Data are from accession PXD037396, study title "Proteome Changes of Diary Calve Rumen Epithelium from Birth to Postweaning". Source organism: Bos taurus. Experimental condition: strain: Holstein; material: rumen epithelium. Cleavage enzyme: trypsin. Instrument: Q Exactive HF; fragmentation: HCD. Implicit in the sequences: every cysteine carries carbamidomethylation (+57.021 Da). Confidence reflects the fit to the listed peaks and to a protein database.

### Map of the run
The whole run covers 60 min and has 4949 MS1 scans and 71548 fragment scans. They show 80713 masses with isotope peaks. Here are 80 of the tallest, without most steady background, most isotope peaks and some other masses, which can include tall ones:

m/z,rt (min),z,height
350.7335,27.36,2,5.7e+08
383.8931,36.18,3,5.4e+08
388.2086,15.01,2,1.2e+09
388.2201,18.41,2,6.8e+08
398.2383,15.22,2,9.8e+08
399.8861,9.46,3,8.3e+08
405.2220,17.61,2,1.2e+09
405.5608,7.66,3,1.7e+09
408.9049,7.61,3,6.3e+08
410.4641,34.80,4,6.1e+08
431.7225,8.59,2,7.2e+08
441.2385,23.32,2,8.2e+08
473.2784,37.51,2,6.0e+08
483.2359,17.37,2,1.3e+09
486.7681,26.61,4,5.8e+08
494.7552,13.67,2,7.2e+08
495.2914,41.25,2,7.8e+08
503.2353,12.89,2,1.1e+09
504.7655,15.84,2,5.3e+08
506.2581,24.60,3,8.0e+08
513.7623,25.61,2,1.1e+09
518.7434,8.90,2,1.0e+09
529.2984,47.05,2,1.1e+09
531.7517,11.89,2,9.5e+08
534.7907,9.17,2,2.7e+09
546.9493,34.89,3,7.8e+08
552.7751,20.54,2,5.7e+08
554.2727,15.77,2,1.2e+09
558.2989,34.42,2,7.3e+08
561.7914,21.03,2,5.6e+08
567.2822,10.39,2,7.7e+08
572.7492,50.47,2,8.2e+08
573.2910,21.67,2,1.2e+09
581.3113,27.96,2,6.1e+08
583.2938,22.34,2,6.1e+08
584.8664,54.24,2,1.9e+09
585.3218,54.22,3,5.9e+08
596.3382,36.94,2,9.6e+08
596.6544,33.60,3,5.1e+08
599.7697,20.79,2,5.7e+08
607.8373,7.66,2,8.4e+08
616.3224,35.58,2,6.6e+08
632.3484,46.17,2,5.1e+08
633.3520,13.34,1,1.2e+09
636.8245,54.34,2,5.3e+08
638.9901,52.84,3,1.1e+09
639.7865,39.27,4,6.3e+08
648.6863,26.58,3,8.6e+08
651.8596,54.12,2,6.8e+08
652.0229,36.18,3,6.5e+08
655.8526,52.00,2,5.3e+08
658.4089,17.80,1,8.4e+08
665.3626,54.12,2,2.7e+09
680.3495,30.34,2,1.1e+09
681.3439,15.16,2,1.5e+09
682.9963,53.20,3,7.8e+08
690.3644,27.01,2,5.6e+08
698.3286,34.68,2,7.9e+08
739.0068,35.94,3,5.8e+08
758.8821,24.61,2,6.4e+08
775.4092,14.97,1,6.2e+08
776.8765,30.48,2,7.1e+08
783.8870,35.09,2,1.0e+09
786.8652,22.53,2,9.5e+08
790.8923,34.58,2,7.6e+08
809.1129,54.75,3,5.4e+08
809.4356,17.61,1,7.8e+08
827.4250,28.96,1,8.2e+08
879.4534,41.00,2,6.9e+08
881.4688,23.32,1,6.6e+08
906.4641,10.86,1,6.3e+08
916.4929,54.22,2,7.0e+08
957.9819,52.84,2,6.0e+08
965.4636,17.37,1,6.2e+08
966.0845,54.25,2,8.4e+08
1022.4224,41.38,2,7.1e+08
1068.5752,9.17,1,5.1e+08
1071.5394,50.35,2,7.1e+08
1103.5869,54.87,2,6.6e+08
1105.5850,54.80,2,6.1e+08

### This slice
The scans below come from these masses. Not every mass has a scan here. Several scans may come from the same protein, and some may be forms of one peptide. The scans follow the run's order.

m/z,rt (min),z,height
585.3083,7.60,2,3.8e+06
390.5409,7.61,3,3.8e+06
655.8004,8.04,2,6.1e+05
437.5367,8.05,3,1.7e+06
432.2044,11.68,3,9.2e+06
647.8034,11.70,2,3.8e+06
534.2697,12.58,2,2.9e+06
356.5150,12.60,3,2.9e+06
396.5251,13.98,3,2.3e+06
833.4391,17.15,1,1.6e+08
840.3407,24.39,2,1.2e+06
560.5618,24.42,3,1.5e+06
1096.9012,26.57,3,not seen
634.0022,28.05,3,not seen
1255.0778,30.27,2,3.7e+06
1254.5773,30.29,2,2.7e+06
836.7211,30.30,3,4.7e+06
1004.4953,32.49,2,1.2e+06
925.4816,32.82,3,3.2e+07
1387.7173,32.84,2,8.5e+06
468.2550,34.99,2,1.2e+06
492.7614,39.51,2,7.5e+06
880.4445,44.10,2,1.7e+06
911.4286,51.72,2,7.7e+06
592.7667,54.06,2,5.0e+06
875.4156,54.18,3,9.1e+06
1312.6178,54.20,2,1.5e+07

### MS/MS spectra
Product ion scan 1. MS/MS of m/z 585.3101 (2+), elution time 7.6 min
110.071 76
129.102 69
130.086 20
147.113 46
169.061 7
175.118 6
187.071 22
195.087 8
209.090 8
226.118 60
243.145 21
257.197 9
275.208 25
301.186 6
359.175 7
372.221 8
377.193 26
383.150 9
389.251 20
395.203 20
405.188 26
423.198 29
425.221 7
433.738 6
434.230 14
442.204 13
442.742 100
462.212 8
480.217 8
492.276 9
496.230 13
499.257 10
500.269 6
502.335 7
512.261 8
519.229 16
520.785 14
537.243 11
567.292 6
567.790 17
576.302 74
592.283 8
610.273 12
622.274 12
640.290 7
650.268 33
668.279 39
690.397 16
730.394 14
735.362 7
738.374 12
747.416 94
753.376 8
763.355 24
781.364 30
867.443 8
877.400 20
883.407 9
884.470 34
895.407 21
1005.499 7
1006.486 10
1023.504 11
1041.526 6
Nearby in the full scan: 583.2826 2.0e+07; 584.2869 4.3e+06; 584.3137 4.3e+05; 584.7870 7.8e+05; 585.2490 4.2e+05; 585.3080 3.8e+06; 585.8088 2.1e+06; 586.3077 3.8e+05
Fragment ions: {"y1": 147.113, "y2": 275.208, "y3": 389.251, "y4": 502.335, "y6": 690.397, "y7": 747.416, "y8": 884.470, "y8²⁺": 442.742, "y9²⁺": 492.276, "y10²⁺": 520.785, "b2": 187.071, "b4": 423.198, "b5": 480.217, "b6": 537.243, "b7": 668.279, "b8": 781.364, "b9": 895.407, "b10": 1023.504, "b10²⁺": 512.261, "y1-H2O": 129.102, "y1-NH3": 130.086, "y2-H2O": 257.197, "y3-NH3": 372.221, "y7-NH3": 730.394, "y8-NH3": 867.443, "y8-NH3²⁺": 434.230, "b2-H2O": 169.061, "b4-H2O": 405.188, "b5-H2O": 462.212, "b6-H2O": 519.229, "b7-H2O": 650.268, "b8-H2O": 763.355, "b9-H2O": 877.400, "b10-H2O": 1005.499, "b10-NH3": 1006.486, "a4": 395.203, "a7": 640.290, "precursor-H2O²⁺": 576.302, "int. HG": 195.087, "int. NK": 243.145, "int. MIN": 359.175, "int. HGGM": 383.150, "immonium H": 110.071}
Putative peptide: EGVHGGMINKK
Chance of being right: 0.99
Protein: Profilin-1 (PFN1, P02584)

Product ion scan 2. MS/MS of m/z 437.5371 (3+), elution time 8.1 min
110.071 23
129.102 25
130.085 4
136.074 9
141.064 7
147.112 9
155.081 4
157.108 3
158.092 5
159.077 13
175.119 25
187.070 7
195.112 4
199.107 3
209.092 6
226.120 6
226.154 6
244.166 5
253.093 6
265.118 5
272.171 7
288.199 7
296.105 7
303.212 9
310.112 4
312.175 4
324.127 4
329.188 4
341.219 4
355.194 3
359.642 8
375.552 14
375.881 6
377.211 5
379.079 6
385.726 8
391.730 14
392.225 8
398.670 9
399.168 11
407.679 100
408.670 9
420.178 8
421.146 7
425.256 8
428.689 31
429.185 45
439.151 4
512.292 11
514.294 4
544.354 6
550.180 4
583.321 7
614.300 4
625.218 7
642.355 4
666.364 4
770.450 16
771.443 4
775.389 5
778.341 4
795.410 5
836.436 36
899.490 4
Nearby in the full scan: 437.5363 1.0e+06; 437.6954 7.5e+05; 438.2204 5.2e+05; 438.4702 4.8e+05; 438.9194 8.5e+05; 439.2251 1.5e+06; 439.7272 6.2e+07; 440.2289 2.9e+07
Fragment ions: {"y1": 175.119, "y2": 288.199, "y3": 425.256, "y4": 512.292, "y5": 583.321, "y1-NH3": 158.092, "y6-CH4SO": 666.364, "immonium H": 110.071, "immonium Y": 136.074}
Putative peptide: KCYEM[+15.9949]ASHLR
Chance of being right: 0.90
Protein: Profilin-1 (PFN1, P02584)

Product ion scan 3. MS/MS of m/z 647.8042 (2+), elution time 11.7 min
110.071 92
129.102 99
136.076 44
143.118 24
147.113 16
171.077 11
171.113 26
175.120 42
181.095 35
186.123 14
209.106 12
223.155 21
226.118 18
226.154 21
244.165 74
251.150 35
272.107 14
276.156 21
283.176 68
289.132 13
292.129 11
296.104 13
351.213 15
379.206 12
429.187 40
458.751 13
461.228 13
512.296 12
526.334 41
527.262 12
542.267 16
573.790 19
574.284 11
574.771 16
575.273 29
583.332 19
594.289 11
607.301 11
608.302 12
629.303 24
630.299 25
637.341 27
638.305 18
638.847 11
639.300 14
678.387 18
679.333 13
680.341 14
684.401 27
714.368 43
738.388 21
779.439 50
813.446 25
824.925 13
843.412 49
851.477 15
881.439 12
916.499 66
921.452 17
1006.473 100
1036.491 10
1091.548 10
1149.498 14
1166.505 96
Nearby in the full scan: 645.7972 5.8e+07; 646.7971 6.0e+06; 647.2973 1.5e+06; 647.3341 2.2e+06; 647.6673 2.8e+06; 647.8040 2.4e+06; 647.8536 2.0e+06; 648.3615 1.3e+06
Against scan 2, the neutral mass is about 16.00 Da lighter. Recurring here: scan 2's y1, y4 and y5.
Fragment ions: {"y1": 175.120, "y4": 512.296, "y5": 583.332, "y6": 714.368, "y7": 843.412, "y8": 1006.473, "y9": 1166.505, "b2": 289.132, "b2-NH3": 272.107, "immonium H": 110.071, "immonium Y": 136.076}
Putative peptide: KCYEMASHLR
Chance of being right: 0.99
Protein: Profilin-1 (PFN1, P02584)

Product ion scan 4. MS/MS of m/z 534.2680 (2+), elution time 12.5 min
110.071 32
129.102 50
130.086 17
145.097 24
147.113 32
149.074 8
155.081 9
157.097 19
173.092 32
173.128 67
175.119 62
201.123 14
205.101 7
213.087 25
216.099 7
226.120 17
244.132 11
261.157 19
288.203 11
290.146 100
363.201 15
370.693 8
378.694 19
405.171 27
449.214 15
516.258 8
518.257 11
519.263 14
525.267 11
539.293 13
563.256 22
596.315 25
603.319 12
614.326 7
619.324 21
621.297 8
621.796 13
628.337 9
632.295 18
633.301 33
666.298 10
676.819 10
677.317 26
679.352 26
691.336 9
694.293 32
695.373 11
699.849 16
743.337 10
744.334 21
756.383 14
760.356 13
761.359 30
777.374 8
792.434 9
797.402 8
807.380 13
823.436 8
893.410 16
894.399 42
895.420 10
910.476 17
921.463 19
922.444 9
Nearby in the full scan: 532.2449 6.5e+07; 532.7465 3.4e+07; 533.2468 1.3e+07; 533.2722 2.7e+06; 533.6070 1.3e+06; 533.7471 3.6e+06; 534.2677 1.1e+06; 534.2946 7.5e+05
Fragment ions: {"y1": 147.113, "y2": 261.157, "y6": 619.324, "y7": 756.383, "y7²⁺": 378.694, "b2": 213.087, "b4": 449.214, "b6": 563.256, "b7": 694.293, "b8": 807.380, "y1-H2O": 129.102, "y1-NH3": 130.086, "y2-NH3": 244.132, "a7": 666.298, "precursor-H2O²⁺": 525.267, "immonium H": 110.071}
Putative peptide: [+26.0157]-EGVHGGMINK
Chance of being right: 0.85
Protein: Profilin-1 (PFN1, P02584)

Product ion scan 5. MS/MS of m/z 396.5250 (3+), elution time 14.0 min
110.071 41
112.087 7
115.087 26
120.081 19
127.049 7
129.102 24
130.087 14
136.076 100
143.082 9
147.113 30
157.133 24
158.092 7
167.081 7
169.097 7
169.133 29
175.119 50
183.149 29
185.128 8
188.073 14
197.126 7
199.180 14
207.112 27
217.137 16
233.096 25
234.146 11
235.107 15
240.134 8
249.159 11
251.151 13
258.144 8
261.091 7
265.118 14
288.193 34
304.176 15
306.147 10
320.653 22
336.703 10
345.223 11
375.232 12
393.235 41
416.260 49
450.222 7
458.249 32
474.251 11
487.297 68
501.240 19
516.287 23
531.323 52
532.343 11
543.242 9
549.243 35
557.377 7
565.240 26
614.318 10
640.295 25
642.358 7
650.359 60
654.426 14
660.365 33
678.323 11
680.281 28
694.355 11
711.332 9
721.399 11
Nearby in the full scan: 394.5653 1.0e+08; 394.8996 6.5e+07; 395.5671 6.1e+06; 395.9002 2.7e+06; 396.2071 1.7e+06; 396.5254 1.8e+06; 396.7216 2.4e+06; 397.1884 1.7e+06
Fragment ions: {"y1": 175.119, "y4": 543.242, "y5": 640.295, "y5²⁺": 320.653, "y6": 711.332, "b2": 185.128, "y1-NH3": 158.092, "a2": 157.133, "int. APA": 240.134, "immonium H": 110.071, "immonium R-NH3": 112.087, "immonium Y": 136.076}
Putative peptide: ALEYAPACHR
Chance of being right: 0.98
Protein: DnaJ homolog subfamily C member 7 (DNAJC7, F1N7H0)
Another precursor seems to contribute: AAYAAGIR [z=2] - b2 143.082, b3 306.147, y3 345.223, y4 416.260, y5 487.297, y6 650.359, y7 721.399

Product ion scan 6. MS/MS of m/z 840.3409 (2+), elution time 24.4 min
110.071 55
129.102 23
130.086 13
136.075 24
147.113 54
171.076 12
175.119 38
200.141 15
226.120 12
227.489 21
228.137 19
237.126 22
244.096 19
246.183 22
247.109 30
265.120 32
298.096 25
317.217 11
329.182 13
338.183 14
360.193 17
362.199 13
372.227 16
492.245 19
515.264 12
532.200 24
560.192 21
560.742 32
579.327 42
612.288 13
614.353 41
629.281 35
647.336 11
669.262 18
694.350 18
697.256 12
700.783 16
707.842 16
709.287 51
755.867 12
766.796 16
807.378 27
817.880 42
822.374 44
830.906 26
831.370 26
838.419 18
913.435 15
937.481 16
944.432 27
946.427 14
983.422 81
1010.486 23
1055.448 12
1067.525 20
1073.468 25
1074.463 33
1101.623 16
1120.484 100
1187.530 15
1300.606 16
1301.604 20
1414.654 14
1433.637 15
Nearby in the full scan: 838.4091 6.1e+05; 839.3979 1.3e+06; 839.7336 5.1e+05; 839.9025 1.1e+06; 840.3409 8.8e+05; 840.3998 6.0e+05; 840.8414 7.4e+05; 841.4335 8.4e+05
Fragment ions: {"y1": 175.119, "y5": 579.327, "y6": 694.350, "y8": 983.422, "y9": 1120.484, "y9²⁺": 560.742, "y10²⁺": 629.281, "y11²⁺": 709.287, "y12²⁺": 766.796, "b4": 560.192, "b5": 697.256, "y11-NH3²⁺": 700.783, "a4": 532.200, "immonium H": 110.071}
Putative peptide: FDCHHCEDSLFGR
Chance of being right: 0.99
Protein: Four and a half LIM domains protein 2 (FHL2, Q2KI95)

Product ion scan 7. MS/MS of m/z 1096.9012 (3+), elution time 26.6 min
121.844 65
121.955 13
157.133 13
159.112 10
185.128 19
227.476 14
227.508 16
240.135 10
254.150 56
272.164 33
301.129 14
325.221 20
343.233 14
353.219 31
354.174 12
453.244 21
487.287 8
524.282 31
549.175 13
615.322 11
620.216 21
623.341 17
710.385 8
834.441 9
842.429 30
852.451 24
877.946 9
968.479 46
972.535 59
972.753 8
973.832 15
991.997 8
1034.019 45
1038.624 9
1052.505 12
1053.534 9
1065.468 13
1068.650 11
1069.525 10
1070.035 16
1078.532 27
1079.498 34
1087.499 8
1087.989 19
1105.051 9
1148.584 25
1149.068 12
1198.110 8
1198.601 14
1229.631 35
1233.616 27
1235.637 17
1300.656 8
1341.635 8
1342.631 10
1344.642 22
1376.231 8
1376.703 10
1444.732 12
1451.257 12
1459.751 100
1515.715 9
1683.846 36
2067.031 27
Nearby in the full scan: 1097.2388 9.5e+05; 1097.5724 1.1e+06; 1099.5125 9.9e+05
Fragment ions: {"y11": 1229.631, "y11²⁺": 615.322, "y12": 1300.656, "y14": 1444.732, "y17": 1683.846, "y17²⁺": 842.429, "y18²⁺": 877.946, "y22": 2067.031, "y22²⁺": 1034.019, "y23²⁺": 1069.525, "y24²⁺": 1105.051, "y25²⁺": 1148.584, "y26²⁺": 1198.110, "y27²⁺": 1233.616, "y33²⁺": 1459.751, "b2": 185.128, "b3": 272.164, "y33-NH3²⁺": 1451.257, "b3-H2O": 254.150, "b4-H2O": 353.219, "a2": 157.133, "int. AAP": 240.135, "int. PAGGA": 354.174, "int. PAGGAV": 453.244, "y23²⁺ iso1": 1070.035, "y26²⁺ iso1": 1198.601}
Putative peptide: LASVPAGGAVAVSAAPGSAAPAAGSAPAAAEEKKEEK
Chance of being right: 0.90
Protein: Large ribosomal subunit protein P2 (RPLP2, P42899)

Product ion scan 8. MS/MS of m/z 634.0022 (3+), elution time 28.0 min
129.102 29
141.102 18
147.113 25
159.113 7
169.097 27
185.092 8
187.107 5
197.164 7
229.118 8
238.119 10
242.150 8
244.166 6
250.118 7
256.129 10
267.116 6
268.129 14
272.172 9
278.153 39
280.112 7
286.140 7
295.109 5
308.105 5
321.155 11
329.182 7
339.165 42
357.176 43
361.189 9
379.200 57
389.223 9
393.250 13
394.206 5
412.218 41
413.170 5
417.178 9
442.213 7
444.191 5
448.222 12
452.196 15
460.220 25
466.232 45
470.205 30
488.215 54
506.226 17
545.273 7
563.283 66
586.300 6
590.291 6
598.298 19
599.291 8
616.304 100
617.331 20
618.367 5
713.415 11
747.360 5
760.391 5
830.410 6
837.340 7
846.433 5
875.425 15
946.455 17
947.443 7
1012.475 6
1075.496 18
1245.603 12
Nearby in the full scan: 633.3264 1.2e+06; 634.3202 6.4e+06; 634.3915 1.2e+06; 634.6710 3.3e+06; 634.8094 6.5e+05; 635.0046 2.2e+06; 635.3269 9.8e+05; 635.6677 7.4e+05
Fragment ions: {"y1": 147.113, "y6": 760.391, "y7": 875.425, "y8": 946.455, "y9": 1075.496, "y11": 1245.603, "y1-H2O": 129.102}
Putative peptide: KILNSVGIEADDDRLNK
Chance of being right: 0.90
Protein: a variant or close relative of Large ribosomal subunit protein P2 (RPLP2, P42899)

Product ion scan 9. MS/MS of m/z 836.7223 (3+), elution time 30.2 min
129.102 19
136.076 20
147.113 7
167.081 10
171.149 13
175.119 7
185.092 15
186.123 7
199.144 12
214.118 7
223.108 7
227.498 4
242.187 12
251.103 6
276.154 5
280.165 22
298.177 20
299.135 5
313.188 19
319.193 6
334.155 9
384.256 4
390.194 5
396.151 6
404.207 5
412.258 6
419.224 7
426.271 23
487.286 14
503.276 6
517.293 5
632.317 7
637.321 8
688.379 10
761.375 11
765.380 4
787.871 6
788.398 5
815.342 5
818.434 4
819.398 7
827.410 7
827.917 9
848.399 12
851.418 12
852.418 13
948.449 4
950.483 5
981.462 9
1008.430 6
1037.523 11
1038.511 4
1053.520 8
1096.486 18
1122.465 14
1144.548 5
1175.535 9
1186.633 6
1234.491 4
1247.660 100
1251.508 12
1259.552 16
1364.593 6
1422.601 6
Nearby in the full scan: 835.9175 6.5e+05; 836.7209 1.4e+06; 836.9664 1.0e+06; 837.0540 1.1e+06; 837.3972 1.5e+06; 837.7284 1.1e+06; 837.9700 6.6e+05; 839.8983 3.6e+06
Fragment ions: {"y1": 147.113, "y2": 276.154, "y3": 404.207, "y4": 517.293, "y5": 632.317, "y6": 761.375, "y7": 848.399, "y8": 1008.430, "y9": 1122.465, "y10": 1251.508, "y11": 1364.593, "b2": 199.144, "b3": 313.188, "b4": 412.258, "b12": 1144.548, "y1-H2O": 129.102, "y10-NH3": 1234.491, "a2": 171.149, "a4": 384.256}
Putative peptide: VVNVSSSQGSQALENCSEDLQEK
Chance of being right: 0.99
Protein: Carbonyl reductase (NADPH) (CBR3, Q0VC97)

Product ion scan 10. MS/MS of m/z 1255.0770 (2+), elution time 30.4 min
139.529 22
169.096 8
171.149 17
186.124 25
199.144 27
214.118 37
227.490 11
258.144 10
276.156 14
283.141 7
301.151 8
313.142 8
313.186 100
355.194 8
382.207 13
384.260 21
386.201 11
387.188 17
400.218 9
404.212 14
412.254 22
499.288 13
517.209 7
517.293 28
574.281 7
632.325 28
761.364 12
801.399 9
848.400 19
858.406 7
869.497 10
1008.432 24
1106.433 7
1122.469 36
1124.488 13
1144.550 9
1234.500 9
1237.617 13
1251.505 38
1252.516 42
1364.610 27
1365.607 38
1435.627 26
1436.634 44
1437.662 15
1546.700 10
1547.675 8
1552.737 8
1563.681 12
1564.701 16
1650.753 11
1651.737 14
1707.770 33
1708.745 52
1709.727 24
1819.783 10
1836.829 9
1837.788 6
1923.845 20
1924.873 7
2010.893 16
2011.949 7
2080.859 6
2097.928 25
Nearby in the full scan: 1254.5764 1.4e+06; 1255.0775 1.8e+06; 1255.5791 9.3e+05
Fragment ions: {"y2": 276.156, "y3": 404.212, "y4": 517.293, "y5": 632.325, "y6": 761.364, "y7": 848.400, "y8": 1008.432, "y9": 1122.469, "y10": 1251.505, "y11": 1364.610, "y12": 1435.627, "y13": 1563.681, "y14": 1650.753, "y15": 1707.770, "b2": 199.144, "b3": 313.186, "b4": 412.254, "b5": 499.288, "b8": 801.399, "b12": 1144.550, "y2-H2O": 258.144, "y3-H2O": 386.201, "y3-NH3": 387.188, "y10-NH3": 1234.500, "a2": 171.149, "a4": 384.260, "int. VN-CO": 186.124, "int. VN": 214.118, "int. NVS-H2O": 283.141, "int. NVS": 301.151, "int. VNVS": 400.218, "int. LENC": 517.209, "y10 iso1": 1252.516, "y11 iso1": 1365.607, "y12 iso1": 1436.634}
Putative peptide: VVNVSSSQGSQALENCSEDLQEK via the M+1 peak
Chance of being right: 0.30
Not ruled out: VVNVSSSQGSQ[+0.9840]ALENCSEDLQEK [0.25]; VVNVSSSQGSQALEN[+0.9840]CSEDLQEK [0.25]
Protein: Carbonyl reductase (NADPH) (CBR3, Q0VC97)

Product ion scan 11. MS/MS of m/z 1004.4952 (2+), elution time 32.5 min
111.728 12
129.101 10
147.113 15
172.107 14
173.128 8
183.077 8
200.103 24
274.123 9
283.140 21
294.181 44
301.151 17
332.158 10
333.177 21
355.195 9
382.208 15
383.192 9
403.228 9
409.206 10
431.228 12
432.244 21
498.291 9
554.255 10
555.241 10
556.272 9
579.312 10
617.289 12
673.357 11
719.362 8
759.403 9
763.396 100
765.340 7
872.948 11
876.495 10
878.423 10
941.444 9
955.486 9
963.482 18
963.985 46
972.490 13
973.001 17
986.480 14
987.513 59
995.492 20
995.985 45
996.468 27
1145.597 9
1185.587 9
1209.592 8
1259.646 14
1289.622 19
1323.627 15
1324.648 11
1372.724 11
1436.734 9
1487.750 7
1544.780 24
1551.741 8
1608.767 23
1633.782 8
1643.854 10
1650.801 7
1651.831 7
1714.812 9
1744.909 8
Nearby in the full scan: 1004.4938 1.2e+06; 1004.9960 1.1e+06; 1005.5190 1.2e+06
Fragment ions: {"y1": 147.113, "y2": 294.181, "y3": 409.206, "y10": 1209.592, "y11": 1323.627, "y13": 1551.741, "y14": 1608.767, "b2": 200.103, "b3": 301.151, "b11": 1185.587, "b16": 1714.812, "y1-H2O": 129.101, "y7-CH4SO": 759.403, "y10-CH4SO": 1145.597, "y11-CH4SO": 1259.646, "y12-CH4SO": 1372.724, "y13-CH4SO": 1487.750, "b2-NH3": 183.077, "b3-H2O": 283.140, "b4-H2O": 382.208, "b4-NH3": 383.192, "b6-H2O": 554.255, "b6-NH3": 555.241, "b16-CH4SO": 1650.801, "a2": 172.107, "precursor-CH4SO²⁺": 972.490, "precursor-H2O²⁺": 995.492, "precursor-NH3²⁺": 995.985}
Putative peptide: QATVGDINTERPGM[+15.9949]LDFK
Chance of being right: 0.98
Protein: Acyl-CoA-binding protein (DBI, P07107)

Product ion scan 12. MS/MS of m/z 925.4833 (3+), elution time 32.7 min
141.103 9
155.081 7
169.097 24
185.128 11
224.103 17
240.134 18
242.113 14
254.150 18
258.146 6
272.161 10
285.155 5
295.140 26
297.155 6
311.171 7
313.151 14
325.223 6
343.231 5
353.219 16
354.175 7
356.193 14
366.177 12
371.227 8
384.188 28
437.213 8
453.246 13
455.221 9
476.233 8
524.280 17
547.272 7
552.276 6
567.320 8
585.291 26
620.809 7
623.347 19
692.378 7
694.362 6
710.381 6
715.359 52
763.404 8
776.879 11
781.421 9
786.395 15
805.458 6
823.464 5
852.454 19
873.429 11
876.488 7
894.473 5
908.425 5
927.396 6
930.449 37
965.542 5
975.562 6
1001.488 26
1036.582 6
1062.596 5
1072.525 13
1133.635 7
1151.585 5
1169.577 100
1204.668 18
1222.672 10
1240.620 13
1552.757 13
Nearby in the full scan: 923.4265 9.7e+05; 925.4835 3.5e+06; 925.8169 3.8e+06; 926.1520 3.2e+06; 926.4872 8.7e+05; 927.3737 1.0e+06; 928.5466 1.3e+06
Relative to scan 7, the neutral mass is about 514.25 Da lighter. Shared peaks include scan 7's b2 and b3. Moved by the same mass, divided by the ion's charge: scan 7's y12 to 786.395 (y8 here), y17 to 1169.577 (y13 here), y17²⁺ to 585.291 (y13²⁺ here), y18²⁺ to 620.809 (y14²⁺ here), y22 to 1552.757 (y18 here).
Fragment ions: {"y4": 476.233, "y5": 547.272, "y7": 715.359, "y8": 786.395, "y9": 873.429, "y9²⁺": 437.213, "y10": 930.449, "y11": 1001.488, "y12": 1072.525, "y13": 1169.577, "y13²⁺": 585.291, "y14": 1240.620, "y14²⁺": 620.809, "y18": 1552.757, "y18²⁺": 776.879, "b2": 185.128, "b3": 272.161, "b4": 371.227, "b10": 823.464, "b15": 1222.672, "y2-H2O": 258.146, "b3-H2O": 254.150, "b4-H2O": 353.219, "b10-H2O": 805.458, "b11-H2O": 876.488, "b12-H2O": 975.562, "b13-H2O": 1062.596, "b14-H2O": 1133.635, "b15-H2O": 1204.668, "a4": 343.231, "int. PA-CO": 141.103, "int. PG": 155.081, "int. PA": 169.097, "int. PGS-H2O": 224.103, "int. AAP": 240.134, "int. PGS": 242.113, "int. GGAV": 285.155, "int. AAPG": 297.155, "int. AAPA": 311.171, "int. APGS": 313.151, "int. PAGGA": 354.175, "int. PGSAA": 384.188, "int. PAGGAV": 453.246, "int. PAAGSA": 455.221}
Putative peptide: LASVPAGGAVAVSAAPGSAAPAAGSAPAAAEEK
Chance of being right: 0.90
Protein: Large ribosomal subunit protein P2 (RPLP2, P42899)

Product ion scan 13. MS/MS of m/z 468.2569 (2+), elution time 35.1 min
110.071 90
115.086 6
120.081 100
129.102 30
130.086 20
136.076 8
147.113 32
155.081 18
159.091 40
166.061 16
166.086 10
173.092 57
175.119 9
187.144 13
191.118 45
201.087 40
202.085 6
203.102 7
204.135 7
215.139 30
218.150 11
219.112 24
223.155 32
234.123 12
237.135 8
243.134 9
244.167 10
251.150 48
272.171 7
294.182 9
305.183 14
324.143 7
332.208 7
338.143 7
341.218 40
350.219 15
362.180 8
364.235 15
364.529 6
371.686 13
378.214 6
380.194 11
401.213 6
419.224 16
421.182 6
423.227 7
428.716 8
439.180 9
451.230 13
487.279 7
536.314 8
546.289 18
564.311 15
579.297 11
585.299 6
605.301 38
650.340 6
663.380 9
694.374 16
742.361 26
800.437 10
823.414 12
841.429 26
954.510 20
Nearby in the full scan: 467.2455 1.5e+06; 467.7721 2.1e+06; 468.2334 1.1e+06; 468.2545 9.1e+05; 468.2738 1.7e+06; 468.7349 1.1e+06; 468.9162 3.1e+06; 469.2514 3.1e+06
Fragment ions: {"y1": 147.113, "y2": 204.135, "y5": 579.297, "y1-H2O": 129.102, "y1-NH3": 130.086, "a2": 115.086}
Putative peptide: AATLMMLGK
Chance of being right: 0.85
Not ruled out: ATALMMLGK [0.05]
The peaks leave doubt about the order of one residue pair.
Protein: DnaJ homolog subfamily C member 7 (DNAJC7, F1N7H0)

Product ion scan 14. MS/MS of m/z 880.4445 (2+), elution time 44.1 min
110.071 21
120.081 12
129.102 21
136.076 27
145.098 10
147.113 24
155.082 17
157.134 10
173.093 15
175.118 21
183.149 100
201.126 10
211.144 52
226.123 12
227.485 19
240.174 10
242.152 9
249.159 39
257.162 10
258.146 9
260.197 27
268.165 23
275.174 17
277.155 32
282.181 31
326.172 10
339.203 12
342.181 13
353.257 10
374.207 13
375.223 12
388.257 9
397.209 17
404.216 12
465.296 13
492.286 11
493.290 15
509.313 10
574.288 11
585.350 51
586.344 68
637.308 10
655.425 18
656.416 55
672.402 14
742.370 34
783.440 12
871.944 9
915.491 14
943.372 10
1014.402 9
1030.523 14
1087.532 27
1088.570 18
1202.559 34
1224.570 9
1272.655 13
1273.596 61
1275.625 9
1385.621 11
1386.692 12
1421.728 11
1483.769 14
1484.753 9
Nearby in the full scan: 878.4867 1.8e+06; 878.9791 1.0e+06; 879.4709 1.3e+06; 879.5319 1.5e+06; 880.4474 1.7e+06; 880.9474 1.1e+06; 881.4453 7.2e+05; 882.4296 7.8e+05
Fragment ions: {"y1": 147.113, "y4": 404.216, "b2": 155.082, "b3": 268.165, "b4": 339.203, "b15": 1484.753, "y1-H2O": 129.102, "y2-H2O": 258.146, "a3": 240.174, "precursor-NH3²⁺": 871.944, "immonium Y": 136.076}
Putative peptide: PGLALQDAQDLYAAGEK
Chance of being right: 0.55
Protein: Annexin A8 (ANXA8, Q95L54), if the peptide is right

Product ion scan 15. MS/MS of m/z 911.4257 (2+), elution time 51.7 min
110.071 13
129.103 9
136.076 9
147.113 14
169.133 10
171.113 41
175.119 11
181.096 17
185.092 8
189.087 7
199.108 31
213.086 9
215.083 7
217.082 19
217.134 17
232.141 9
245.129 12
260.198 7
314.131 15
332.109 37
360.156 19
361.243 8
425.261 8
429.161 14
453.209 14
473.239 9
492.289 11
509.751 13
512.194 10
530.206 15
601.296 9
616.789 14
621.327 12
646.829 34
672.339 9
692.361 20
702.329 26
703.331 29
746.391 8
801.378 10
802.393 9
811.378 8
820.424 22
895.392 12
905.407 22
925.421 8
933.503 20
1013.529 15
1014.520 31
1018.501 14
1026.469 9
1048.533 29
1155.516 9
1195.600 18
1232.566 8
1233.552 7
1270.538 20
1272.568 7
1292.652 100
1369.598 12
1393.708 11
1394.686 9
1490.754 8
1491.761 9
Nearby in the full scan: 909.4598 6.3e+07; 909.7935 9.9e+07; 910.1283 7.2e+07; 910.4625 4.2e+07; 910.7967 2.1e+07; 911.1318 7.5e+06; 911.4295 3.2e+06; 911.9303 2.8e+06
Fragment ions: {"y1": 147.113, "y2": 260.198, "y3": 361.243, "y4": 492.289, "y5": 621.327, "y6": 692.361, "y7": 820.424, "y8": 933.503, "y9": 1048.533, "y10": 1195.600, "y11": 1292.652, "y11²⁺": 646.829, "y12": 1393.708, "y13": 1490.754, "b2": 217.082, "b3": 332.109, "b4": 429.161, "b5": 530.206, "y1-H2O": 129.103, "b5-H2O": 512.194, "a2": 189.087, "int. PT-CO": 171.113, "int. PT-H2O": 181.096, "int. DP-CO": 185.092, "int. PT": 199.108, "int. DP": 213.086, "int. PF-CO": 217.134, "int. PF": 245.129, "int. PFD": 360.156, "int. PFDI": 473.239, "int. PFDIQ": 601.296, "int. PFDIQA": 672.339, "y13 iso1": 1491.761}
Putative peptide: TDDPTPFDIQAEMTLK
Chance of being right: 0.99
Protein: Carbonyl reductase (NADPH) (CBR3, Q0VC97)

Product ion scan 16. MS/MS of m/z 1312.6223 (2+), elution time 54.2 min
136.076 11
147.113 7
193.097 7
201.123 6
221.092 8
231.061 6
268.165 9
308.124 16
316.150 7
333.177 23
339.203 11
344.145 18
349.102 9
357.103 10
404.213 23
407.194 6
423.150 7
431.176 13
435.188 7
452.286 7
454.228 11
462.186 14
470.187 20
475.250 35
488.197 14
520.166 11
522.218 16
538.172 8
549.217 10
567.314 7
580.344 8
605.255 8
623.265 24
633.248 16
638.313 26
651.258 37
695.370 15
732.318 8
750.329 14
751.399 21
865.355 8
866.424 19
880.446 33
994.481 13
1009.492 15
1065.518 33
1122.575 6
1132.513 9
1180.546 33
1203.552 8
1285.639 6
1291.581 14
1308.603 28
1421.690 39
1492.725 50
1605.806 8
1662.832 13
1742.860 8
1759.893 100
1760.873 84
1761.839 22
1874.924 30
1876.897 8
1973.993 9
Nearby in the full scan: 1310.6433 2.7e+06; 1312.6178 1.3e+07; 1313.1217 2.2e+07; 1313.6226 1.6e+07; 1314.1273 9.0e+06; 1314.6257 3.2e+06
Fragment ions: {"y1": 147.113, "y3": 333.177, "y4": 404.213, "y5": 475.250, "y6": 638.313, "y7": 751.399, "y8": 866.424, "y9": 994.481, "y10": 1065.518, "y11": 1180.546, "y12": 1308.603, "y13": 1421.690, "y14": 1492.725, "y15": 1605.806, "y16": 1662.832, "y17": 1759.893, "y17²⁺": 880.446, "y18": 1874.924, "y19": 1973.993, "b2": 231.061, "b3": 344.145, "b4": 431.176, "b5": 488.197, "b6": 651.258, "b7": 750.329, "b8": 865.355, "b11": 1132.513, "b12": 1203.552, "y12-NH3": 1291.581, "y17-NH3": 1742.860, "b5-H2O": 470.187, "b6-H2O": 633.248, "b7-H2O": 732.318, "a3": 316.150, "a6": 623.265, "int. GY-CO": 193.097, "int. LS": 201.123, "int. GY": 221.092, "int. PGL": 268.165, "int. SGY": 308.124, "int. PGLA": 339.203, "int. SGYV": 407.194, "int. GYVD": 435.188, "int. PGLAL": 452.286, "int. PGLALQ": 580.344, "immonium Y": 136.076}
Putative peptide: DDLSGYVDPGLALQDAQDLYAAGEK
Chance of being right: 0.99
Protein: Annexin A8 (ANXA8, Q95L54)

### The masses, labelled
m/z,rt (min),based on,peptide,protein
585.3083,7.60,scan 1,EGVHGGMINKK,PFN1
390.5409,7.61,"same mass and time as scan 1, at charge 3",EGVHGGMINKK,PFN1
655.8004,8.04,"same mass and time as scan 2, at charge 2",KCYEM[+15.9949]ASHLR,PFN1
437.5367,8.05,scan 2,KCYEM[+15.9949]ASHLR,PFN1
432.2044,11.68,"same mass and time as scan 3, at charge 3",KCYEMASHLR,PFN1
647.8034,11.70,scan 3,KCYEMASHLR,PFN1
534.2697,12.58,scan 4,[+26.0157]-EGVHGGMINK,PFN1
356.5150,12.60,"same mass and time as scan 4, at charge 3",[+26.0157]-EGVHGGMINK,PFN1
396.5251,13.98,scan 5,ALEYAPACHR,DNAJC7
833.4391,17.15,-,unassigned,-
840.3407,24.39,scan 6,FDCHHCEDSLFGR,FHL2
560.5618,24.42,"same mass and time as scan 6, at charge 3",FDCHHCEDSLFGR,FHL2
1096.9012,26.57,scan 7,LASVPAGGAVAVSAAPGSAAPAAGSAPAAAEEKKEEK,RPLP2
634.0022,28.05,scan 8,KILNSVGIEADDDRLNK,a variant or close relative of RPLP2
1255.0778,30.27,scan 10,VVNVSSSQGSQALENCSEDLQEK via the M+1 peak (modification uncertain),CBR3
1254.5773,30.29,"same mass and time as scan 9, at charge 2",VVNVSSSQGSQALENCSEDLQEK,CBR3
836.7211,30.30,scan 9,VVNVSSSQGSQALENCSEDLQEK,CBR3
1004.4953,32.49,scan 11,QATVGDINTERPGM[+15.9949]LDFK,DBI
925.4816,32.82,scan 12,LASVPAGGAVAVSAAPGSAAPAAGSAPAAAEEK,RPLP2
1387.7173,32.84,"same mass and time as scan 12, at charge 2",LASVPAGGAVAVSAAPGSAAPAAGSAPAAAEEK,RPLP2
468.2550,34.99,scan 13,AATLMMLGK,DNAJC7
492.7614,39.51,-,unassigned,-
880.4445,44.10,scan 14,PGLALQDAQDLYAAGEK (uncertain),"ANXA8, if the peptide is right"
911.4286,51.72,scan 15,TDDPTPFDIQAEMTLK,CBR3
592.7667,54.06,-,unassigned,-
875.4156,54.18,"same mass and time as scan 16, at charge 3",DDLSGYVDPGLALQDAQDLYAAGEK,ANXA8
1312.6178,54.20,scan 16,DDLSGYVDPGLALQDAQDLYAAGEK,ANXA8

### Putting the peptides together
- Scans 1, 2, 3 and 4: 3 peptides of Profilin-1 (PFN1, P02584). These scans cover residues 117-136 of its 140 residues.
- Scans 5 and 13: 2 peptides of DnaJ homolog subfamily C member 7 (DNAJC7, F1N7H0). These scans cover residues 69-77 and 168-177 of its 497 residues.
- Scans 7, 8 and 12: 3 peptides of Large ribosomal subunit protein P2 (RPLP2, P42899) or of its close relatives.
- Scans 9, 10 and 15: 2 peptides of Carbonyl reductase (NADPH) (CBR3, Q0VC97). These scans cover residues 97-112 and 135-157 of its 277 residues.